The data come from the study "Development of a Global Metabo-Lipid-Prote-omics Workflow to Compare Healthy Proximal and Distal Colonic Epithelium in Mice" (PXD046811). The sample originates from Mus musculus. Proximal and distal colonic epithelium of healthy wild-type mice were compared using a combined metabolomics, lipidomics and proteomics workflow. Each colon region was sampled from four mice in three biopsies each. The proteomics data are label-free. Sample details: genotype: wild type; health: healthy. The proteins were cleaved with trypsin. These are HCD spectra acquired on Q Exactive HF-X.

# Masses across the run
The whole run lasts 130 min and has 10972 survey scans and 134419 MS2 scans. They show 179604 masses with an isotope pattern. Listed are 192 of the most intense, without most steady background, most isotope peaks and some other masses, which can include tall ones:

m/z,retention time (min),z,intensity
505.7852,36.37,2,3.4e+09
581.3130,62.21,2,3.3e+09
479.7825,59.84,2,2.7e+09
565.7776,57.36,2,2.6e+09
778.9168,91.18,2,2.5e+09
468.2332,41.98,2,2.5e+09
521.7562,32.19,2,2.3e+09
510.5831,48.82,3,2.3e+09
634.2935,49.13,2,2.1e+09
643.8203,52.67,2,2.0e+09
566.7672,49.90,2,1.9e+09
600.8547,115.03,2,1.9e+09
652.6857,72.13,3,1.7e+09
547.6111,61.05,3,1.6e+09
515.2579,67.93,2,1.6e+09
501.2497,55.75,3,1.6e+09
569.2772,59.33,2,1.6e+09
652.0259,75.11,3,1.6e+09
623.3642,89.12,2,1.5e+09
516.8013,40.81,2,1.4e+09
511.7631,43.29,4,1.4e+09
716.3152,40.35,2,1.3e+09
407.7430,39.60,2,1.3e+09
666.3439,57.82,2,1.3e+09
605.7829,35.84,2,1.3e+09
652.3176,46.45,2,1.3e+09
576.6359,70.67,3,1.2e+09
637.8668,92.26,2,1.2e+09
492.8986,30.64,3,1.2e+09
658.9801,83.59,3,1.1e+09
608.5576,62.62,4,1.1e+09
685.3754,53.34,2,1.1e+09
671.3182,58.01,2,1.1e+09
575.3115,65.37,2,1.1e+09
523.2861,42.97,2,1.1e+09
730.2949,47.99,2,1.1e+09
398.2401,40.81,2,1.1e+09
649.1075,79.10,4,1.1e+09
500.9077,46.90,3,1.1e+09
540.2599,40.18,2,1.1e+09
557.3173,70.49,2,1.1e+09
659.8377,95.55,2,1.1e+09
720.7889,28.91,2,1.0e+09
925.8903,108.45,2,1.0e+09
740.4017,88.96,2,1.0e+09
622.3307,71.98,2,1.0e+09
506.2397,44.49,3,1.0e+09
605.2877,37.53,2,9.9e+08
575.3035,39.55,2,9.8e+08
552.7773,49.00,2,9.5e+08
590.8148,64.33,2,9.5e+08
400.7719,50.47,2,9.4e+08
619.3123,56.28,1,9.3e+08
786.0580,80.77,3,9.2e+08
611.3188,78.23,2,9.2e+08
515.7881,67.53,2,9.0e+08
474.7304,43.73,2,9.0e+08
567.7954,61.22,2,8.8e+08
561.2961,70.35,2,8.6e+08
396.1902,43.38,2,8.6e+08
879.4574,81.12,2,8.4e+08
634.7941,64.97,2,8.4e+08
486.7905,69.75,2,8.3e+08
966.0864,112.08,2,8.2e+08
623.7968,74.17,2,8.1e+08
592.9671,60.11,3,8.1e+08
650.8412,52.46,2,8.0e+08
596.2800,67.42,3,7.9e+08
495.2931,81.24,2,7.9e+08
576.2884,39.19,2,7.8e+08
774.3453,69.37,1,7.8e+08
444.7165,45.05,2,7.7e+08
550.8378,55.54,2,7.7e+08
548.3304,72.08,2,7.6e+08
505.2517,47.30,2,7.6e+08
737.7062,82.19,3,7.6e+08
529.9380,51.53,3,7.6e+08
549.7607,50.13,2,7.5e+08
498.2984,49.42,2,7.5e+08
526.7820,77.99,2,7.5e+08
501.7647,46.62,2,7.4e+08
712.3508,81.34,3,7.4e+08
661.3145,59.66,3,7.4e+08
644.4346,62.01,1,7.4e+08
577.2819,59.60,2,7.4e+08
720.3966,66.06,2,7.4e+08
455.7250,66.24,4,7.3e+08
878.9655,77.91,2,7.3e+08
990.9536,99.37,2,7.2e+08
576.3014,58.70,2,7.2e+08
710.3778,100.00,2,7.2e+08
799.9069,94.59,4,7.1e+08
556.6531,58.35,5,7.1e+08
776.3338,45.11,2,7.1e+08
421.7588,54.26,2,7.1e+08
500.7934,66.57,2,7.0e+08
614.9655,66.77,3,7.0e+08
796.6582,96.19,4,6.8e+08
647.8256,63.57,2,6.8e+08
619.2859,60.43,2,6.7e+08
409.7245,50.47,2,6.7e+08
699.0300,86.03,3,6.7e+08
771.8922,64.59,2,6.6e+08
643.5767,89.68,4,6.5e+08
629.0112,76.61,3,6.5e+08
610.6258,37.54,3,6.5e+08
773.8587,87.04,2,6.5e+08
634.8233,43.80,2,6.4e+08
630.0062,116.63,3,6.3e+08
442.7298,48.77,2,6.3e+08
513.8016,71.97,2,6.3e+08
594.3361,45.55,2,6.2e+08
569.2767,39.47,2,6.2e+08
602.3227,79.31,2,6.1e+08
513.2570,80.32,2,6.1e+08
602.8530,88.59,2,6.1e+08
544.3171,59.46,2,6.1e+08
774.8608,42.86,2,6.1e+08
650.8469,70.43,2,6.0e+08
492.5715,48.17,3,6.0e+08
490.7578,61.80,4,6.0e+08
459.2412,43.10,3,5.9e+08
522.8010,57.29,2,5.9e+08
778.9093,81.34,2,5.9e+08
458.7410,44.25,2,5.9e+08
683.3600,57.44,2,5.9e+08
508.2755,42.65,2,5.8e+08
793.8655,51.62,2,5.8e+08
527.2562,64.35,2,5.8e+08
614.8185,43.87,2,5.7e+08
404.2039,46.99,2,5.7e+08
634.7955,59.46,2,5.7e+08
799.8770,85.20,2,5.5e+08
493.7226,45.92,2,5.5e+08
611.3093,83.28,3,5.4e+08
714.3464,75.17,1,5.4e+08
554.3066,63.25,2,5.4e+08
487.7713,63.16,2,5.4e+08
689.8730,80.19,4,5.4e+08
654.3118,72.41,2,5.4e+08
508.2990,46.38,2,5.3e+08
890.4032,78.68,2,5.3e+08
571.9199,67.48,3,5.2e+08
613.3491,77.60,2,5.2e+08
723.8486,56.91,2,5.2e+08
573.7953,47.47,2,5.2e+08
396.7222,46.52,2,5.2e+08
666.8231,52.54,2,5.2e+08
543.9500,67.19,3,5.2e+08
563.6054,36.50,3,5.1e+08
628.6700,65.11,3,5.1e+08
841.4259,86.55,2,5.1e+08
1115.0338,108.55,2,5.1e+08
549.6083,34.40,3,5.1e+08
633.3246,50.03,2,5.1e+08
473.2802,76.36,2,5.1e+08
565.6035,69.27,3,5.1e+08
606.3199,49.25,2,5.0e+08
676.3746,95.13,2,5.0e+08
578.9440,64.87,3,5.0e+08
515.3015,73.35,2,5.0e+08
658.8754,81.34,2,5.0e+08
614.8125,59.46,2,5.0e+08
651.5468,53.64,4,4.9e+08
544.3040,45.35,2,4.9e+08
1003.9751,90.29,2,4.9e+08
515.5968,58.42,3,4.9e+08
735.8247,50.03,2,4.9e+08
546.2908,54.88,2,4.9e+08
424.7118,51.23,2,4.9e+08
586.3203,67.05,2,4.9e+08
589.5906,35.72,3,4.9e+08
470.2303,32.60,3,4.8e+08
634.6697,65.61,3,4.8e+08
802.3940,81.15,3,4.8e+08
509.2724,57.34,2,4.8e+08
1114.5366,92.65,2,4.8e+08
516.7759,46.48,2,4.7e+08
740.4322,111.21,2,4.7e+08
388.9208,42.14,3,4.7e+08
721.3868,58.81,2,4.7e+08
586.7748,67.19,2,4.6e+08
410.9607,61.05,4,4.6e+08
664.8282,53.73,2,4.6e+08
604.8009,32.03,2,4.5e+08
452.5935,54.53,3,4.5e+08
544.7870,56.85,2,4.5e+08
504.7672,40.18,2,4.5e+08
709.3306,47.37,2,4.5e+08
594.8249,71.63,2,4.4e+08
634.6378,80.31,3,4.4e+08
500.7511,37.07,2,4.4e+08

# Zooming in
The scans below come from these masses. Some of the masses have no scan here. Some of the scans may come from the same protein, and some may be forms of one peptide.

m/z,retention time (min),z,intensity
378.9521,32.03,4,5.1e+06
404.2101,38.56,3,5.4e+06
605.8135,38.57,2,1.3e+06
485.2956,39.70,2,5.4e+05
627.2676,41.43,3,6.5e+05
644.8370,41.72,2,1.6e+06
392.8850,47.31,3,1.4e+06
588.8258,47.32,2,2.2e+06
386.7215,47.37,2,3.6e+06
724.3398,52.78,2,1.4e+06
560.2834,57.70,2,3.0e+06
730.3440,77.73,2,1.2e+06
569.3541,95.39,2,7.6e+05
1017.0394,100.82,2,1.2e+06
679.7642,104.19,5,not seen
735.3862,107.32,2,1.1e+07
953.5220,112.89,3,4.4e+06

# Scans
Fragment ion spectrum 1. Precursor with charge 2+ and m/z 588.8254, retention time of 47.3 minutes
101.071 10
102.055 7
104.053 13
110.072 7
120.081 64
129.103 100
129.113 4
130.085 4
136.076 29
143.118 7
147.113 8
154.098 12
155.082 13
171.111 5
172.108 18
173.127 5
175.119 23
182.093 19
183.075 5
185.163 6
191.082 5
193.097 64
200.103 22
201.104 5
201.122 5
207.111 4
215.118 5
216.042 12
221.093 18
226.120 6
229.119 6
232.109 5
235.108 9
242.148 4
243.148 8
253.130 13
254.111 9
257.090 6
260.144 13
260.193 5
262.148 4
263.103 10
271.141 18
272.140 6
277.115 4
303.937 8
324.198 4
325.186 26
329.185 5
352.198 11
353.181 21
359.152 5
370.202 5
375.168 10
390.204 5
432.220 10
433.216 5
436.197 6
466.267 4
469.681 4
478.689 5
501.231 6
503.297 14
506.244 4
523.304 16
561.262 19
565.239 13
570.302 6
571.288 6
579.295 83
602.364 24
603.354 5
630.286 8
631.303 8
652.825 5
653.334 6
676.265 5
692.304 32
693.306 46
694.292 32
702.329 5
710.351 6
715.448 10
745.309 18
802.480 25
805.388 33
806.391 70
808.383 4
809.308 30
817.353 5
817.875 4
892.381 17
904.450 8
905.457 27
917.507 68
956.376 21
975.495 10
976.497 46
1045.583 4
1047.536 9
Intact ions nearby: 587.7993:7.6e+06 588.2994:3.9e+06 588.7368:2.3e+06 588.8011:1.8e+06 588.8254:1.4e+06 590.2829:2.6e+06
Top candidate: MKDSLVLQSR [confident]
Fragment matches: immonium Q 101.071; immonium M 104.053; immonium R 129.113; y1 175.119; b2 260.144; b3 375.168; y4 503.297; y9++ 523.304; y5 602.364; y6 715.448; y7 802.480; y8 917.507
Another precursor seems to contribute: GYFDEEM[Oxidation]NR (2+, m/z 588.74): b2 221.093; y3 436.197; y4 565.239; y6 809.308; y7 956.376

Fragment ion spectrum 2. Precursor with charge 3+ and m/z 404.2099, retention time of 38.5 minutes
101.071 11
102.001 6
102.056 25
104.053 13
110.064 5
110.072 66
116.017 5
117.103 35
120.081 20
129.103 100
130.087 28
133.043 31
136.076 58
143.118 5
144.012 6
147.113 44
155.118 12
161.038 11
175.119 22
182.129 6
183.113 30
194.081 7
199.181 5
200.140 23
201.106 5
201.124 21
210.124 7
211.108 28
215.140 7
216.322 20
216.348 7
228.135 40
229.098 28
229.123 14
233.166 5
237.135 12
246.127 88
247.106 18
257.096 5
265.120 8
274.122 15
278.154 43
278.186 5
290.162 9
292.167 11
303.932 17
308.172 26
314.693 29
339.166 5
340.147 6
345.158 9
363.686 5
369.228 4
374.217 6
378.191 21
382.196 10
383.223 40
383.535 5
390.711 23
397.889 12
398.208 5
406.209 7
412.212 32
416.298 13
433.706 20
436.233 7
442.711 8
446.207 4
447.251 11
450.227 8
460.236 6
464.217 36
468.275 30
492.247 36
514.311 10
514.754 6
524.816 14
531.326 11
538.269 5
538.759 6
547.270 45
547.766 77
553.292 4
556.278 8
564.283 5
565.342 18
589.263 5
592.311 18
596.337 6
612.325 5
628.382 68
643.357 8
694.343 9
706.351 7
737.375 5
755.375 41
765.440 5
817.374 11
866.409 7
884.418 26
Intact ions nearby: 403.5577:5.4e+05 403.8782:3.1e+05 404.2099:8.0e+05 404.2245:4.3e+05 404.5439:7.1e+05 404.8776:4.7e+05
Top candidate: VQVEYKGEMK [confident]
Fragment matches: immonium Q 101.071; immonium E 102.056; immonium M 104.053; y1-H2O 129.103; y1-NH3 130.087; immonium Y 136.076; y1 147.113; a2 200.140; b2-H2O 210.124; b2-NH3 211.108; b2 228.135; y2 278.154; y6++ 378.191; p-H2O+++ 398.208; y7-H2O++ 433.706; y7++ 442.711; y4-H2O 446.207; y4 464.217; y8++ 492.247; y9-H2O++ 547.270; y9-NH3++ 547.766; y9++ 556.278; y5 592.311; y6 755.375; y7-H2O 866.409; y7 884.418
Another precursor seems to contribute: C[Carbamidomethyl]LAVHPDKIR (3+, m/z 403.56): y1 175.119; b2 274.122; b3 345.158; y3 416.298; y4 531.326; y5 628.382; y6 765.440

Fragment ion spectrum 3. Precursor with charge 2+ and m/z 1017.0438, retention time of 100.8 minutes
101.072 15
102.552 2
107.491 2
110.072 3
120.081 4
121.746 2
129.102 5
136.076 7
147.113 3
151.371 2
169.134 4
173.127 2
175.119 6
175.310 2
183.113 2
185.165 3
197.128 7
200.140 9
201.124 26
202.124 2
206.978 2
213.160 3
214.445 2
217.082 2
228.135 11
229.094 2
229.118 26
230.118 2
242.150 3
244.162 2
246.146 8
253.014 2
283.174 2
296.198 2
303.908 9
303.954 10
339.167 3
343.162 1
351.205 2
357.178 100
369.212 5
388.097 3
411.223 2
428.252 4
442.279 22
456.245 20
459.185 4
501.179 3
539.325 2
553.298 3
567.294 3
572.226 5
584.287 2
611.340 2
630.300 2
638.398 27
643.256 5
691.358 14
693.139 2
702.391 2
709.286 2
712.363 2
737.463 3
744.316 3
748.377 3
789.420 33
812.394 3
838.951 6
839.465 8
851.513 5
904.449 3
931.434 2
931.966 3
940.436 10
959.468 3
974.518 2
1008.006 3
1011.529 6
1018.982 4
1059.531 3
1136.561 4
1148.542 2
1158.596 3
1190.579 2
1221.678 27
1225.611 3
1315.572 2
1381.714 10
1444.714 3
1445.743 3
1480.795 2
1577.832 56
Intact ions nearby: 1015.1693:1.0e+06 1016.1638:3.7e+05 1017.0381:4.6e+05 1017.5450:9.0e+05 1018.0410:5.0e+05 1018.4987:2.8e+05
Top candidate: DIQVPVC[Carbamidomethyl]PLC[Carbamidomethyl]NVPVPVAR [confident]
Fragment matches: immonium Q 101.072; internal-VP-CO 169.134; y1 175.119; internal-VP 197.128; internal-QV-CO 200.140; a2 201.124; internal-QV 228.135; b2 229.118; internal-IQ 242.150; internal-VPV 296.198; b3-H2O 339.167; b3 357.178; a4 428.252; y4 442.279; b4 456.245; b5 553.298; internal-PVC[Carbamidomethyl]PL 567.294; internal-PLC[Carbamidomethyl]NV 584.287; y11++ 611.340; y6 638.398; y12++ 691.358; y7 737.463; y14++ 789.420; b7 812.394; y15++ 838.951; y8 851.513; y9 1011.529; y11 1221.678; y12 1381.714; y13 1480.795; y14 1577.832

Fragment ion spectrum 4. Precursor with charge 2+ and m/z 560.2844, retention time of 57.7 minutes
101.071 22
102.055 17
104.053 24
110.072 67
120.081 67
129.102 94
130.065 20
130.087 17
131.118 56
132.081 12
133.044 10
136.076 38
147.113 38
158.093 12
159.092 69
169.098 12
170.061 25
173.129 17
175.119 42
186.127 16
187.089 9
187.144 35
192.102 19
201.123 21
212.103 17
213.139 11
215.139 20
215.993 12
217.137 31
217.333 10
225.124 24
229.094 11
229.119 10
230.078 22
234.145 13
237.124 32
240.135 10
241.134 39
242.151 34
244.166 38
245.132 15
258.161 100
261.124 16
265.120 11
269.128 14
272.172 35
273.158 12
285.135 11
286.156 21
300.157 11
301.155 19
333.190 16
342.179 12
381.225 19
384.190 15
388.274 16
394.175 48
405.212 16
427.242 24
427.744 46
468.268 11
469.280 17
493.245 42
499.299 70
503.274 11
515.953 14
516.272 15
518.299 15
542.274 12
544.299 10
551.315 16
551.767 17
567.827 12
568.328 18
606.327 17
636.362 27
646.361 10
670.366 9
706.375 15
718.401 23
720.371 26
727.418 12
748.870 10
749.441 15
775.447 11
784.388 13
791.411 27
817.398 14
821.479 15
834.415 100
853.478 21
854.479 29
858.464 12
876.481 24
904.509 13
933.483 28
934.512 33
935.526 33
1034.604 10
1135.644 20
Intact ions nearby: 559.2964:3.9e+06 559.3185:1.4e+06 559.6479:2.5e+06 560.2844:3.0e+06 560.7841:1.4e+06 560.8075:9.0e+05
Top candidate: WVNNIVC[Carbamidomethyl]SK [confident]
Fragment matches: y1-H2O 129.102; y1-NH3 130.087; immonium C(cam) 133.044; y1 147.113; immonium W 159.092; y2 234.145; a2 258.161; b2 286.156; internal-NNI 342.179; y3 394.175; y4 493.245; p-NH3++ 551.767; y5 606.327; y6 720.371; y7 834.415; y8 933.483

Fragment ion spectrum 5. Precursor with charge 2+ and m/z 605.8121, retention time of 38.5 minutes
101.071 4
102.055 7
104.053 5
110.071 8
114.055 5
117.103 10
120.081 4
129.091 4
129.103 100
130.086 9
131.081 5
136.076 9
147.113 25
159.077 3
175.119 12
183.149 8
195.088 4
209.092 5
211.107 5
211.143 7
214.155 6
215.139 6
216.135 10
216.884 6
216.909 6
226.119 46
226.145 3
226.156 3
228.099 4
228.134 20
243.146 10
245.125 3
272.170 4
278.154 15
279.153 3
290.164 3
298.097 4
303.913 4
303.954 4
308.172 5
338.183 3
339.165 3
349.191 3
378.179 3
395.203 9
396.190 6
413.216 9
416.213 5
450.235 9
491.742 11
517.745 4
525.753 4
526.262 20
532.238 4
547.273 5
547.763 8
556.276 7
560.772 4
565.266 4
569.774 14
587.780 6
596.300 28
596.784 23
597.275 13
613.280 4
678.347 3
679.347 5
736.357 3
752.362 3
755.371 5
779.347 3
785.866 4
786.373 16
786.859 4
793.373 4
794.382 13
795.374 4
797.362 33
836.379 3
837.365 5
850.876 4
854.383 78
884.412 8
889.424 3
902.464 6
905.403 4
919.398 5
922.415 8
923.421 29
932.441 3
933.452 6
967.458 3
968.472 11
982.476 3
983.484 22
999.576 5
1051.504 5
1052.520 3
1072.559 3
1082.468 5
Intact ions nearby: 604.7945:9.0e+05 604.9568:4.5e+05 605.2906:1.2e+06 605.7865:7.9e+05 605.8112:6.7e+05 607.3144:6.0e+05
The same neutral mass as scan 2, in a different charge state and at about the same time. The peaks in common include that scan's b2, y1, y2, y6, y7 and y9++.
Top candidate: VQVEYKGEMK [confident]
Fragment matches: immonium Q 101.071; immonium E 102.055; immonium M 104.053; y1-H2O 129.103; y1-NH3 130.086; immonium Y 136.076; y1 147.113; b2-NH3 211.107; b2 228.134; y2 278.154; y9-H2O++ 547.273; y9-NH3++ 547.763; y9++ 556.276; y6 755.371; y7 884.412; b8 933.452; y8 983.484

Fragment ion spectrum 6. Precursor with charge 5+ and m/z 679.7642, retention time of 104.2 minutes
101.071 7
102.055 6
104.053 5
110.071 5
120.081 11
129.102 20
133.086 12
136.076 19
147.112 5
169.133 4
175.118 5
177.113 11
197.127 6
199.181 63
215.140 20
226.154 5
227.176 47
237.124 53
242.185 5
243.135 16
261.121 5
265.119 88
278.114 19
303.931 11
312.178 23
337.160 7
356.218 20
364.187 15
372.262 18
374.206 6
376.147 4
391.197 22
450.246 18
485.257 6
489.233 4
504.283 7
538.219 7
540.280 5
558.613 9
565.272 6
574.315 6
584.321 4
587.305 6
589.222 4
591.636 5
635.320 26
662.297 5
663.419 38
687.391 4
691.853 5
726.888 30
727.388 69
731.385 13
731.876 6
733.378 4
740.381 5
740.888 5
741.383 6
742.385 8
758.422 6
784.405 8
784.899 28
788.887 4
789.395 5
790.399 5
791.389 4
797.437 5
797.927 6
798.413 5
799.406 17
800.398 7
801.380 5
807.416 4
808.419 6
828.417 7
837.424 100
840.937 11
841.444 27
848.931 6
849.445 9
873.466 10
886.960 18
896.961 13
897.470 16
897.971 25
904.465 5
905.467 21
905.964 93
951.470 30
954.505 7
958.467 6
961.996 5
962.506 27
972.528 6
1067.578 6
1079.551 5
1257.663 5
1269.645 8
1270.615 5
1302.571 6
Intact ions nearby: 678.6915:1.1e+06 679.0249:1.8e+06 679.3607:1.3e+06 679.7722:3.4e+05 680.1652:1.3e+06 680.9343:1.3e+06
Top candidate: YNILPVADGKAPFALQVNTLPLNFDKAGDHR [fairly confident]
Fragment matches: immonium Q 101.071; immonium H 110.071; immonium F 120.081; immonium Y 136.076; y1 175.118; b2 278.114; y2 312.178; b3 391.197; b4 504.283; y11++ 635.320; y12++ 691.853; y13-H2O++ 733.378; y13++ 742.385; y14-H2O++ 790.399; y14++ 799.406; b16-NH3++ 841.444; y15++ 848.931; y16-NH3++ 904.465; y11 1269.645
Another precursor seems to contribute: LLEIDPYLKPFAADFQR (3+, m/z 679.37): b2 227.176; b3 356.218; y3 450.246; y4 565.272; y8 951.470

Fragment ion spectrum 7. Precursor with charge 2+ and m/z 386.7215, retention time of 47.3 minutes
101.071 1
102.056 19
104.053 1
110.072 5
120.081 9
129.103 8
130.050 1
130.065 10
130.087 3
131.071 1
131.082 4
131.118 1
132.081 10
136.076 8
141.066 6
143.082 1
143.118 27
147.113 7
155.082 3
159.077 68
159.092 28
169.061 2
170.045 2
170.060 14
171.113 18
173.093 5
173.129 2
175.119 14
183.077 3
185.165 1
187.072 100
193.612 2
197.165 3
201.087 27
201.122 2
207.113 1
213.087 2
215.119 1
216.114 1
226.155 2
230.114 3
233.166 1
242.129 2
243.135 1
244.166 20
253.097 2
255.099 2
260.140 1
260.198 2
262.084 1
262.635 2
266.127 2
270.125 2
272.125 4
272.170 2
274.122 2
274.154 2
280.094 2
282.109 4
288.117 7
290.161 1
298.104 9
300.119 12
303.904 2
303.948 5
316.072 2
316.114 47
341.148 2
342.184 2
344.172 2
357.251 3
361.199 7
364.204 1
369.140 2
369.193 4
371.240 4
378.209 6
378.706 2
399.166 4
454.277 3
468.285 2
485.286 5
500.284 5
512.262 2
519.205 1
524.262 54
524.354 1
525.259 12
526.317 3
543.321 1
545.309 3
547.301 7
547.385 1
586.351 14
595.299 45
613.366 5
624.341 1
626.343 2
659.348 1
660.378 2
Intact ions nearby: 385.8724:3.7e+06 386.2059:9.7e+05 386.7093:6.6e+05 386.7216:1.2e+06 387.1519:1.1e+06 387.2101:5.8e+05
Top candidate: TGALSAPR [tentative]; else SALEVPR with an M+1 precursor [doubtful]
Different peptides fit this precursor.
Fragment matches, assuming the first: a2 131.082; b2-H2O 141.066; b2 159.077; y1 175.119; y4-NH3++ 207.113; b3 230.114; y2 272.170; p-NH3++ 378.209; y5 543.321

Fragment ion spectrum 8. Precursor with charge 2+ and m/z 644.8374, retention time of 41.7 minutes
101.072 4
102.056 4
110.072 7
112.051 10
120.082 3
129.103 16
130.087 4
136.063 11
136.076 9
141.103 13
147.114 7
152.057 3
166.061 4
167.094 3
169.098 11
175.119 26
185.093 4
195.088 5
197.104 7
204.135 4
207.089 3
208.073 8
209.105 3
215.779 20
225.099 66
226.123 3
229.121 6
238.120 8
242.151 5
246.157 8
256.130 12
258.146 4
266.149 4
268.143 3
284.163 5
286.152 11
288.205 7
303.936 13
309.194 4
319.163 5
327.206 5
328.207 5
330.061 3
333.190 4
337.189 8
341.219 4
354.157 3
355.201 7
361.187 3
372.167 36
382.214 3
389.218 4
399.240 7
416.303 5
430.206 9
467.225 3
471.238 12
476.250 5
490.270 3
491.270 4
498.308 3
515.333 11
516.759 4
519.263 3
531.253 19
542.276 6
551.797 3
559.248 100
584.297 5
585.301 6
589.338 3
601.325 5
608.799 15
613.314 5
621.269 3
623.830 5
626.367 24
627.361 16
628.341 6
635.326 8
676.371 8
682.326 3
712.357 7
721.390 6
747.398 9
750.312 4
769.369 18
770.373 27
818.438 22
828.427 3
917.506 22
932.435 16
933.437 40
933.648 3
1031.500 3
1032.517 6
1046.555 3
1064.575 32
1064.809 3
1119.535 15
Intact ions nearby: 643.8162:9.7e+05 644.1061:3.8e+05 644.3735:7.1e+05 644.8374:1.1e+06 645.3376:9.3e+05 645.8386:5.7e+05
Top candidate: SHFVAASLSNQK [confident]
Fragment matches: immonium Q 101.072; immonium H 110.072; immonium F 120.082; y1-H2O 129.103; y1-NH3 130.087; y1 147.114; a2 197.104; b2-H2O 207.089; b2 225.099; internal-VAA 242.151; y2-NH3 258.146; b3-H2O 354.157; b3 372.167; y3 389.218; b4 471.238; y4 476.250; b5 542.276; y5 589.338; y11++ 601.325; b6 613.314; y6 676.371; b7-H2O 682.326; y7 747.398; y8 818.438; y9 917.506; y10-H2O 1046.555; y10 1064.575

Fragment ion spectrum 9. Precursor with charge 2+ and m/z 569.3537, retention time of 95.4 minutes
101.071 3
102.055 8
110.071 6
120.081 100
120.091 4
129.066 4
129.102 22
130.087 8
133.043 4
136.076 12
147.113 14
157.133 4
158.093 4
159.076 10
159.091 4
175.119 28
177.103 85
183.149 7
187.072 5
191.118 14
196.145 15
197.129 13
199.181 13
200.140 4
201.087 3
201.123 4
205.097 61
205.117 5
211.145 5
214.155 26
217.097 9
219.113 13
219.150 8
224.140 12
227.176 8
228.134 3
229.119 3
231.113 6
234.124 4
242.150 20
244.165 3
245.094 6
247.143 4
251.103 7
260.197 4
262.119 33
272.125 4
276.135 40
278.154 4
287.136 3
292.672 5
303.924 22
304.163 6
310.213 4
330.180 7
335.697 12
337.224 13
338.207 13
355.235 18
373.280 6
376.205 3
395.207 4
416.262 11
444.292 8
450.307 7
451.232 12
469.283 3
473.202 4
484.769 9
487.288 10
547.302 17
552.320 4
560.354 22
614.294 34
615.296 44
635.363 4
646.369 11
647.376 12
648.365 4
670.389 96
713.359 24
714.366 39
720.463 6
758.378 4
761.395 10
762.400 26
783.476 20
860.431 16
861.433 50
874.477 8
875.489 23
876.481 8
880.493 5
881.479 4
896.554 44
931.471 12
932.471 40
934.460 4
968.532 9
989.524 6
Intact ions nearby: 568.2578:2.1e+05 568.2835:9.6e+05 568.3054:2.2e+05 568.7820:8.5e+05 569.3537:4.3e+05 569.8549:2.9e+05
Top candidate: QLLLPELGVR [confident]
Fragment matches: a1 101.071; immonium E 102.055; y1-NH3 158.093; y1 175.119; a2 214.155; b2-H2O 224.140; b2 242.150; y6++ 335.697; b3-H2O 337.224; b3-NH3 338.207; b3 355.235; y4 444.292; b4-H2O 450.307; p-H2O++ 560.354; y6 670.389; y7 783.476; y8 896.554

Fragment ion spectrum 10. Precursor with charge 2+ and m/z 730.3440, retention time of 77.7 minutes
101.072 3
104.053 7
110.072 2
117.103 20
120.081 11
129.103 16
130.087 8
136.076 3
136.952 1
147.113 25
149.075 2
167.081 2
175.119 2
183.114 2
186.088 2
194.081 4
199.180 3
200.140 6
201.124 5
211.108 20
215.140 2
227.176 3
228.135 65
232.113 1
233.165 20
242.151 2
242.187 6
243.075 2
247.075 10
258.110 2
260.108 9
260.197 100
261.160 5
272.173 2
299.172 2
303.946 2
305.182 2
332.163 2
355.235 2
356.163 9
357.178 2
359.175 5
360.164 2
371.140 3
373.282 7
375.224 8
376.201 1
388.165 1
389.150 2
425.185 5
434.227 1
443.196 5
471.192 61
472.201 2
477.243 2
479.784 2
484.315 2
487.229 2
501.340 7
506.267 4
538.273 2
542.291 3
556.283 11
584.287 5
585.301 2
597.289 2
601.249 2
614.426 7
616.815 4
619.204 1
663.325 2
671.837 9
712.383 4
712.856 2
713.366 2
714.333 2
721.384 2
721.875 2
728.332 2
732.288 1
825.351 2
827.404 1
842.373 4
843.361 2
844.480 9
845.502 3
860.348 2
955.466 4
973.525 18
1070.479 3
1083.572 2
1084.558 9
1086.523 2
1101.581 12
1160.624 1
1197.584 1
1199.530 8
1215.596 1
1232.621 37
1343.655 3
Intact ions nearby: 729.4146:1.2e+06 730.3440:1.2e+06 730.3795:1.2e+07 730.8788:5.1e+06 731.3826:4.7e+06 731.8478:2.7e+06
Top candidate: FIEDLNMYEASK [confident]
Fragment matches: immonium M 104.053; immonium F 120.081; y1-H2O 129.103; y1-NH3 130.087; immonium Y 136.076; y1 147.113; a2 233.165; b2 261.160; y3 305.182; y4 434.227; y5 597.289; y6 728.332; y7-NH3 825.351; y7 842.373; y8 955.466; y9 1070.479; y10 1199.530
Another precursor seems to contribute: VQMQEDDIQLLK (2+, m/z 730.38): b2 228.135; y2 260.197; b3 359.175; y3 373.282; y4 501.340; y5 614.426; y7 844.480; y8 973.525; y9 1101.581; y10 1232.621

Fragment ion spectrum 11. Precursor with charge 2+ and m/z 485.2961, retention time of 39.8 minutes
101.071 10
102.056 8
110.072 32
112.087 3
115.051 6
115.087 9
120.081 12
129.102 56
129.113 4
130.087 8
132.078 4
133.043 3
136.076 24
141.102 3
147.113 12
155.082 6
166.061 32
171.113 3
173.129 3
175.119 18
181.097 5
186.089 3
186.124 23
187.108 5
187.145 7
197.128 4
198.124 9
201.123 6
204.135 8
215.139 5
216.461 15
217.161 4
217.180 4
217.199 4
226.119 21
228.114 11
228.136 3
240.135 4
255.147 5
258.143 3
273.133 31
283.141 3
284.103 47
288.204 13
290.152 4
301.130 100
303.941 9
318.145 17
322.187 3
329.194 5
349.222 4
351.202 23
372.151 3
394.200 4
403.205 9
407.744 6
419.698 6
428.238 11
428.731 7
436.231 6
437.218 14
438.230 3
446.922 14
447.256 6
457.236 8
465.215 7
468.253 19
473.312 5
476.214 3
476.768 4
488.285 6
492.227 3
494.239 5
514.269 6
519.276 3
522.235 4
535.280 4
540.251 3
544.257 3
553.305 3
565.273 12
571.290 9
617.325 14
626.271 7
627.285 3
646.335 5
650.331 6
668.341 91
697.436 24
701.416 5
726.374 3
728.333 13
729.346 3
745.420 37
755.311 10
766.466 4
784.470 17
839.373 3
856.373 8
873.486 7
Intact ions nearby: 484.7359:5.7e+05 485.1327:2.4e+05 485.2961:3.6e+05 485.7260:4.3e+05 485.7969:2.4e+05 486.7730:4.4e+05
Top candidate: GKSPQLALR [fairly confident]
Fragment matches: immonium Q 101.071; immonium R-NH3 112.087; immonium R 129.113; y1 175.119; b2 186.124; b3-H2O 255.147; y2 288.204; y6++ 349.222; y6 697.436; y7-H2O 766.466; y7 784.470
Another precursor seems to contribute: YHPGYFGK (2+, m/z 484.74): y1 147.113; y2 204.135; b2 301.130; y3 351.202; y4 514.269; y5 571.290; y6 668.341

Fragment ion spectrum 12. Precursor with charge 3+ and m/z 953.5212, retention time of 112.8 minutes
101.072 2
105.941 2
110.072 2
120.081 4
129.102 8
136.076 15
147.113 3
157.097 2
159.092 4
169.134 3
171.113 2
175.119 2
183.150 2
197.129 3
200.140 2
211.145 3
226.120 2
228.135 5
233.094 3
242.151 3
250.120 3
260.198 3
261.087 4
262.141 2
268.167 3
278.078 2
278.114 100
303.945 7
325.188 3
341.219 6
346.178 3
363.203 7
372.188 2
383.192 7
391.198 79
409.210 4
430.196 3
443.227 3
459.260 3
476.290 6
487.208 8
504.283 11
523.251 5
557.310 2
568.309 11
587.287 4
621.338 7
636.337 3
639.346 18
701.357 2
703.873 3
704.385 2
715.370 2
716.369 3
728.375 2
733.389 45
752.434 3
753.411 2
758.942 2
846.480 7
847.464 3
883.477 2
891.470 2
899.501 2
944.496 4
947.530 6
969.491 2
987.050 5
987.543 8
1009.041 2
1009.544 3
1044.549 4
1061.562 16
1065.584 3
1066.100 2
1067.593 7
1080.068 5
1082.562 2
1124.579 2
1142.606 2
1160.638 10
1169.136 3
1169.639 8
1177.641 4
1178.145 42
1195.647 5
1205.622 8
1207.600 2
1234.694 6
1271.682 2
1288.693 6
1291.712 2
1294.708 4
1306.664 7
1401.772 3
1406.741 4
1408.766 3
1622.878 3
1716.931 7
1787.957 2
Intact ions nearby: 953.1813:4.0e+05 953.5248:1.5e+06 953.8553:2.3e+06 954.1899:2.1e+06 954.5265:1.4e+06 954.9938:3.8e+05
Relative to scan 6, the neutral mass is about 536.24 Da lighter. Shared peaks include that scan's b2, b3 and b4. Moved by the same mass: scan 6's y11 to 733.389 (y6 here).
Top candidate: YNILPVADGKAPFALQVNTLPLNFDK [confident]
Fragment matches: immonium Q 101.072; immonium F 120.081; y1-H2O 129.102; immonium Y 136.076; y1 147.113; internal-PV-CO 169.134; internal-VA 171.113; internal-LP-CO 183.150; internal-PV 197.129; internal-KA 200.140; internal-LP 211.145; internal-NI 228.135; internal-LQ 242.151; a2 250.120; b2-NH3 261.087; y2 262.141; internal-PVA 268.167; b2 278.114; internal-PLN 325.188; internal-NIL 341.219; a3 363.203; internal-ADGK 372.188; internal-PVAD 383.192; b3 391.198; y3 409.210; internal-QVNT 443.227; a4 476.290; b4 504.283; y4 523.251; internal-PFALQ 557.310; internal-PVADGK 568.309; internal-PLNFD 587.287; y5 636.337; y6-H2O 715.370; y6-NH3 716.369; y6 733.389; y7 846.480; b17++ 899.501; y8 947.530; y18++ 987.050; y19++ 1044.549; y9 1061.562; y20++ 1080.068; b11 1142.606; y10 1160.638; y22-H2O++ 1169.136; y22-NH3++ 1169.639; y22++ 1178.145; y23++ 1234.694; y11-NH3 1271.682; y11 1288.693; y12 1401.772; y15 1716.931; y16 1787.957

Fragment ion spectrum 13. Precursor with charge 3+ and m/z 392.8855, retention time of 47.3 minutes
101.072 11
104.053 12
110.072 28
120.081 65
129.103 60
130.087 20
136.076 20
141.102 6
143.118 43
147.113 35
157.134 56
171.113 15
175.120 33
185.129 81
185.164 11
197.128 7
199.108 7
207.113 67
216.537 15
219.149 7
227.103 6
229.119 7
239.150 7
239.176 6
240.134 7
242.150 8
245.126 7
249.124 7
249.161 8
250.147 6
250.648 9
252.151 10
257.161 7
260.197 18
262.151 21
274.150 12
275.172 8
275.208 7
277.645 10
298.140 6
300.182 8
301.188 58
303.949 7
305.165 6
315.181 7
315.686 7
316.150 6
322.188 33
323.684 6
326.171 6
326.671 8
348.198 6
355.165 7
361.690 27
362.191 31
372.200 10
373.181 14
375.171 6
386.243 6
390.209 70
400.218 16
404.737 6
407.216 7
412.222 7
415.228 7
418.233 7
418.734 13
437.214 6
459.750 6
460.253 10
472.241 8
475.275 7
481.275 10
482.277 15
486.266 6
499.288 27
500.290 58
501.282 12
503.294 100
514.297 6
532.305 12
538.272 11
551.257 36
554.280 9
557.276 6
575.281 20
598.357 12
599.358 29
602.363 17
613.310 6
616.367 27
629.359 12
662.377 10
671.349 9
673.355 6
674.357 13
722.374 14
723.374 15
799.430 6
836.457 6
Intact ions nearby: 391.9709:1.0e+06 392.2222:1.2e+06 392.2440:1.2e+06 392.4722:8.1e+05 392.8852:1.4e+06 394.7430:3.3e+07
The same neutral mass as scan 1, at another charge and at about the same time. The peaks in common include that scan's b3, y1, y4 and y5.
Top candidate: MKDSLVLQSR [confident]
Fragment matches: immonium Q 101.072; immonium M 104.053; y1 175.120; y2-NH3 245.126; y4++ 252.151; y2 262.151; internal-DSL-H2O 298.140; internal-DSL 316.150; y3-H2O 372.200; y3-NH3 373.181; b3 375.171; y3 390.209; y4-NH3 486.266; y4 503.294; y9-H2O++ 514.297; b5-H2O 557.276; b5 575.281; y5 602.363; b6 674.357

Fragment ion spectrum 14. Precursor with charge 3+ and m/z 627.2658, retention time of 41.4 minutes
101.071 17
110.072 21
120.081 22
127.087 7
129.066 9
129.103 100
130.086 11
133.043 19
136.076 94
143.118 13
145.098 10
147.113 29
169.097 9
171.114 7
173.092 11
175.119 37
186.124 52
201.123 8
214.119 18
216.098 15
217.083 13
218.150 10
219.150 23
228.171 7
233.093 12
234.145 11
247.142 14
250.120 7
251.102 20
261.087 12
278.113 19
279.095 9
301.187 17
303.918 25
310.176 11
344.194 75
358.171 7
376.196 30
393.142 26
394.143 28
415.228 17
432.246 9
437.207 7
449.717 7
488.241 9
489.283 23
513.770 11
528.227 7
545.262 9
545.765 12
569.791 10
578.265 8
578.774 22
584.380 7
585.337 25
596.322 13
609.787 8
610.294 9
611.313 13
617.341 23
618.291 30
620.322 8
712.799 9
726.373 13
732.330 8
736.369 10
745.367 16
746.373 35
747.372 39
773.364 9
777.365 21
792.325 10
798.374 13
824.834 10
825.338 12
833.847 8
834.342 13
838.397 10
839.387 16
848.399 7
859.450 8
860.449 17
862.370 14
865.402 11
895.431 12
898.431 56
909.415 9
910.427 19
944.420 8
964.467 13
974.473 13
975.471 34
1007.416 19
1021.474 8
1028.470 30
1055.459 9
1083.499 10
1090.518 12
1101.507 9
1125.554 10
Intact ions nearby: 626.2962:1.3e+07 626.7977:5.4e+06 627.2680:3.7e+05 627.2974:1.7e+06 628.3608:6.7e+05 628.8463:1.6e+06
Top candidate: NVENHYC[Carbamidomethyl]DAC[Carbamidomethyl]QLSNR [confident]
Fragment matches: immonium Q 101.071; immonium H 110.072; immonium C(cam) 133.043; immonium Y 136.076; y1 175.119; a2 186.124; b2 214.119; y3 376.196; y4 489.283; y5 617.341; y6 777.365; y13-H2O++ 824.834; y13-NH3++ 825.338; y13++ 833.847; y13++ M+1 834.342; y7 848.399

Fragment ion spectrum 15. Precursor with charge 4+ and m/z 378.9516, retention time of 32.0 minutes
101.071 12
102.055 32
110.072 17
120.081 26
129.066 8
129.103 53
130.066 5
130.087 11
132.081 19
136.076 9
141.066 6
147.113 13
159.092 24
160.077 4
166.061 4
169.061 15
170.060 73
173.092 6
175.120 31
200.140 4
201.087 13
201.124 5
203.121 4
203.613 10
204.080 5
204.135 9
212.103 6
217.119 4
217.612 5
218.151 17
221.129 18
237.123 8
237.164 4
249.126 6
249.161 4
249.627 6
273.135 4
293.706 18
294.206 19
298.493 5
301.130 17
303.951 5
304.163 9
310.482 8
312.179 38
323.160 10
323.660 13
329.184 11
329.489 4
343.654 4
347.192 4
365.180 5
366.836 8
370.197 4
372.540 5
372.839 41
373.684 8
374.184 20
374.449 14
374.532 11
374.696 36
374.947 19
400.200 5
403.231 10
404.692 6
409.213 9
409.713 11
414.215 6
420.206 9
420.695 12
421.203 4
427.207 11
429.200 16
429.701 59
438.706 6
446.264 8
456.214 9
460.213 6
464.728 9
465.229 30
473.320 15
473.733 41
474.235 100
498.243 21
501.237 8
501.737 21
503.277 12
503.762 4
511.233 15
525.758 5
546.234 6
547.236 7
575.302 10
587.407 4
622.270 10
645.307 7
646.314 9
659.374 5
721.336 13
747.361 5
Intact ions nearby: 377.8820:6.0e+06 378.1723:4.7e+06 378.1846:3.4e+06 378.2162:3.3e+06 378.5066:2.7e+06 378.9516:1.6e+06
Top candidate: QKGHDMKIEVEAK [fairly confident]
Fragment matches: a1 101.071; immonium E 102.055; immonium H 110.072; y1-H2O 129.103; y1-NH3 130.087; y1 147.113; y2-H2O 200.140; y2-NH3 201.124; b4-H2O++ 217.119; b4-NH3++ 217.612; y2 218.151; y3-H2O 329.184; y3 347.192; p-H2O++++ 374.449; p-NH3++++ 374.696; p-NH3++++ M+1 374.947; b7-NH3++ 404.692; y4 446.264; b9-NH3++ 525.758; y5 575.302

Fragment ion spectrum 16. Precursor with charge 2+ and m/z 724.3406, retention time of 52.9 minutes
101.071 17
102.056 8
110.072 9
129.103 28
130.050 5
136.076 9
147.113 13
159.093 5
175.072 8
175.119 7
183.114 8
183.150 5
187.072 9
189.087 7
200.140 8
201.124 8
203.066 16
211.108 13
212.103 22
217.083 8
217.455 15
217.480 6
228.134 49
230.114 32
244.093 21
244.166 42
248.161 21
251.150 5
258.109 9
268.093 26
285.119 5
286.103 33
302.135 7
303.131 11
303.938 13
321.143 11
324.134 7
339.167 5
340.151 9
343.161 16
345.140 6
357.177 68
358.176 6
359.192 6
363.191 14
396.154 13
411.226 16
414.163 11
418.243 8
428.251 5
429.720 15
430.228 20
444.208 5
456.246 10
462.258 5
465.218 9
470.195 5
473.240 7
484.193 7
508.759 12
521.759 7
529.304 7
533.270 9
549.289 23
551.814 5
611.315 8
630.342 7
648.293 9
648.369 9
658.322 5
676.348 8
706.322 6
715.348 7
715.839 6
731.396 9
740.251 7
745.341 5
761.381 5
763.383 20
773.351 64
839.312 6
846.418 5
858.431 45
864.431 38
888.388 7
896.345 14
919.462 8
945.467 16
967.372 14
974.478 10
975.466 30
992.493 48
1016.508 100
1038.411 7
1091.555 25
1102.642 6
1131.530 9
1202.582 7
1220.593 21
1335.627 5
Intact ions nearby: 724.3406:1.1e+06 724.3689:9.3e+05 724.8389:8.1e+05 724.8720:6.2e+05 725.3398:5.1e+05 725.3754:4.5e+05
Top candidate: DSTQPGMTTGLDPK [confident]
Fragment matches: immonium Q 101.071; y1-H2O 129.103; y1 147.113; a2 175.072; b2 203.066; y2 244.166; b3-H2O 286.103; y3 359.192; b4-H2O 414.163; y10++ 508.759; y5 529.304; y6 630.342; y13-NH3++ 658.322; p-NH3++ 715.839; y7 731.396; y9 919.462; y10 1016.508
Another precursor seems to contribute: INEVQTDVSVDTK (2+, m/z 724.37): b2 228.134; y2 248.161; b3 357.177; y3 363.191; b4 456.246; y4 462.258; y5 549.289; y7 763.383; y8 864.431; y9 992.493; y10 1091.555

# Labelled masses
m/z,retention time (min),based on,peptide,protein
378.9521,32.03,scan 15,QKGHDMKIEVEAK,Pzp
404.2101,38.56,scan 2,VQVEYKGEMK,Hspa2
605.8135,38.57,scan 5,VQVEYKGEMK,Hspa2
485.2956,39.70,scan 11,GKSPQLALR,Ubxn6
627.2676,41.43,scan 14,NVENHYC[Carbamidomethyl]DAC[Carbamidomethyl]QLSNR,Ngly1
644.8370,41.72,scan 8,SHFVAASLSNQK,Ddx42
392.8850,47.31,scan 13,MKDSLVLQSR,Ciao1
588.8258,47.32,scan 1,MKDSLVLQSR,Ciao1
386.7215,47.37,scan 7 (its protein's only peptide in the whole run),TGALSAPR (only a guess),"Dchs1, if the peptide is right (rests on one peptide)"
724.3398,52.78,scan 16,DSTQPGMTTGLDPK,Limd1
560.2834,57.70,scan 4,WVNNIVC[Carbamidomethyl]SK,Ngly1
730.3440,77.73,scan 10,FIEDLNMYEASK,Limd1
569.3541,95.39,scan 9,QLLLPELGVR,Mocs3
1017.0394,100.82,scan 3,DIQVPVC[Carbamidomethyl]PLC[Carbamidomethyl]NVPVPVAR,Zfand2b
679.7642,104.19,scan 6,YNILPVADGKAPFALQVNTLPLNFDKAGDHR,Pzp
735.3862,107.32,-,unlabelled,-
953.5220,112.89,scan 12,YNILPVADGKAPFALQVNTLPLNFDK,Pzp

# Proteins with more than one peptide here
- Scans 4 and 14: 2 peptides of Peptide-N(4)-(N-acetyl-beta-glucosaminyl)asparagine amidase (Ngly1, Q9JI78). These scans cover residues 241-249 and 274-288 of its 651 residues.
- Scans 6, 12 and 15: 3 peptides of Pregnancy zone protein (Pzp, Q61838). These scans cover residues 312-324 and 1348-1378 of its 1495 residues.
- Scans 10 and 16: 2 peptides of LIM domain-containing protein 1 (Limd1, Q9QXD8). These scans cover residues 14-25 and 350-363 of its 668 residues.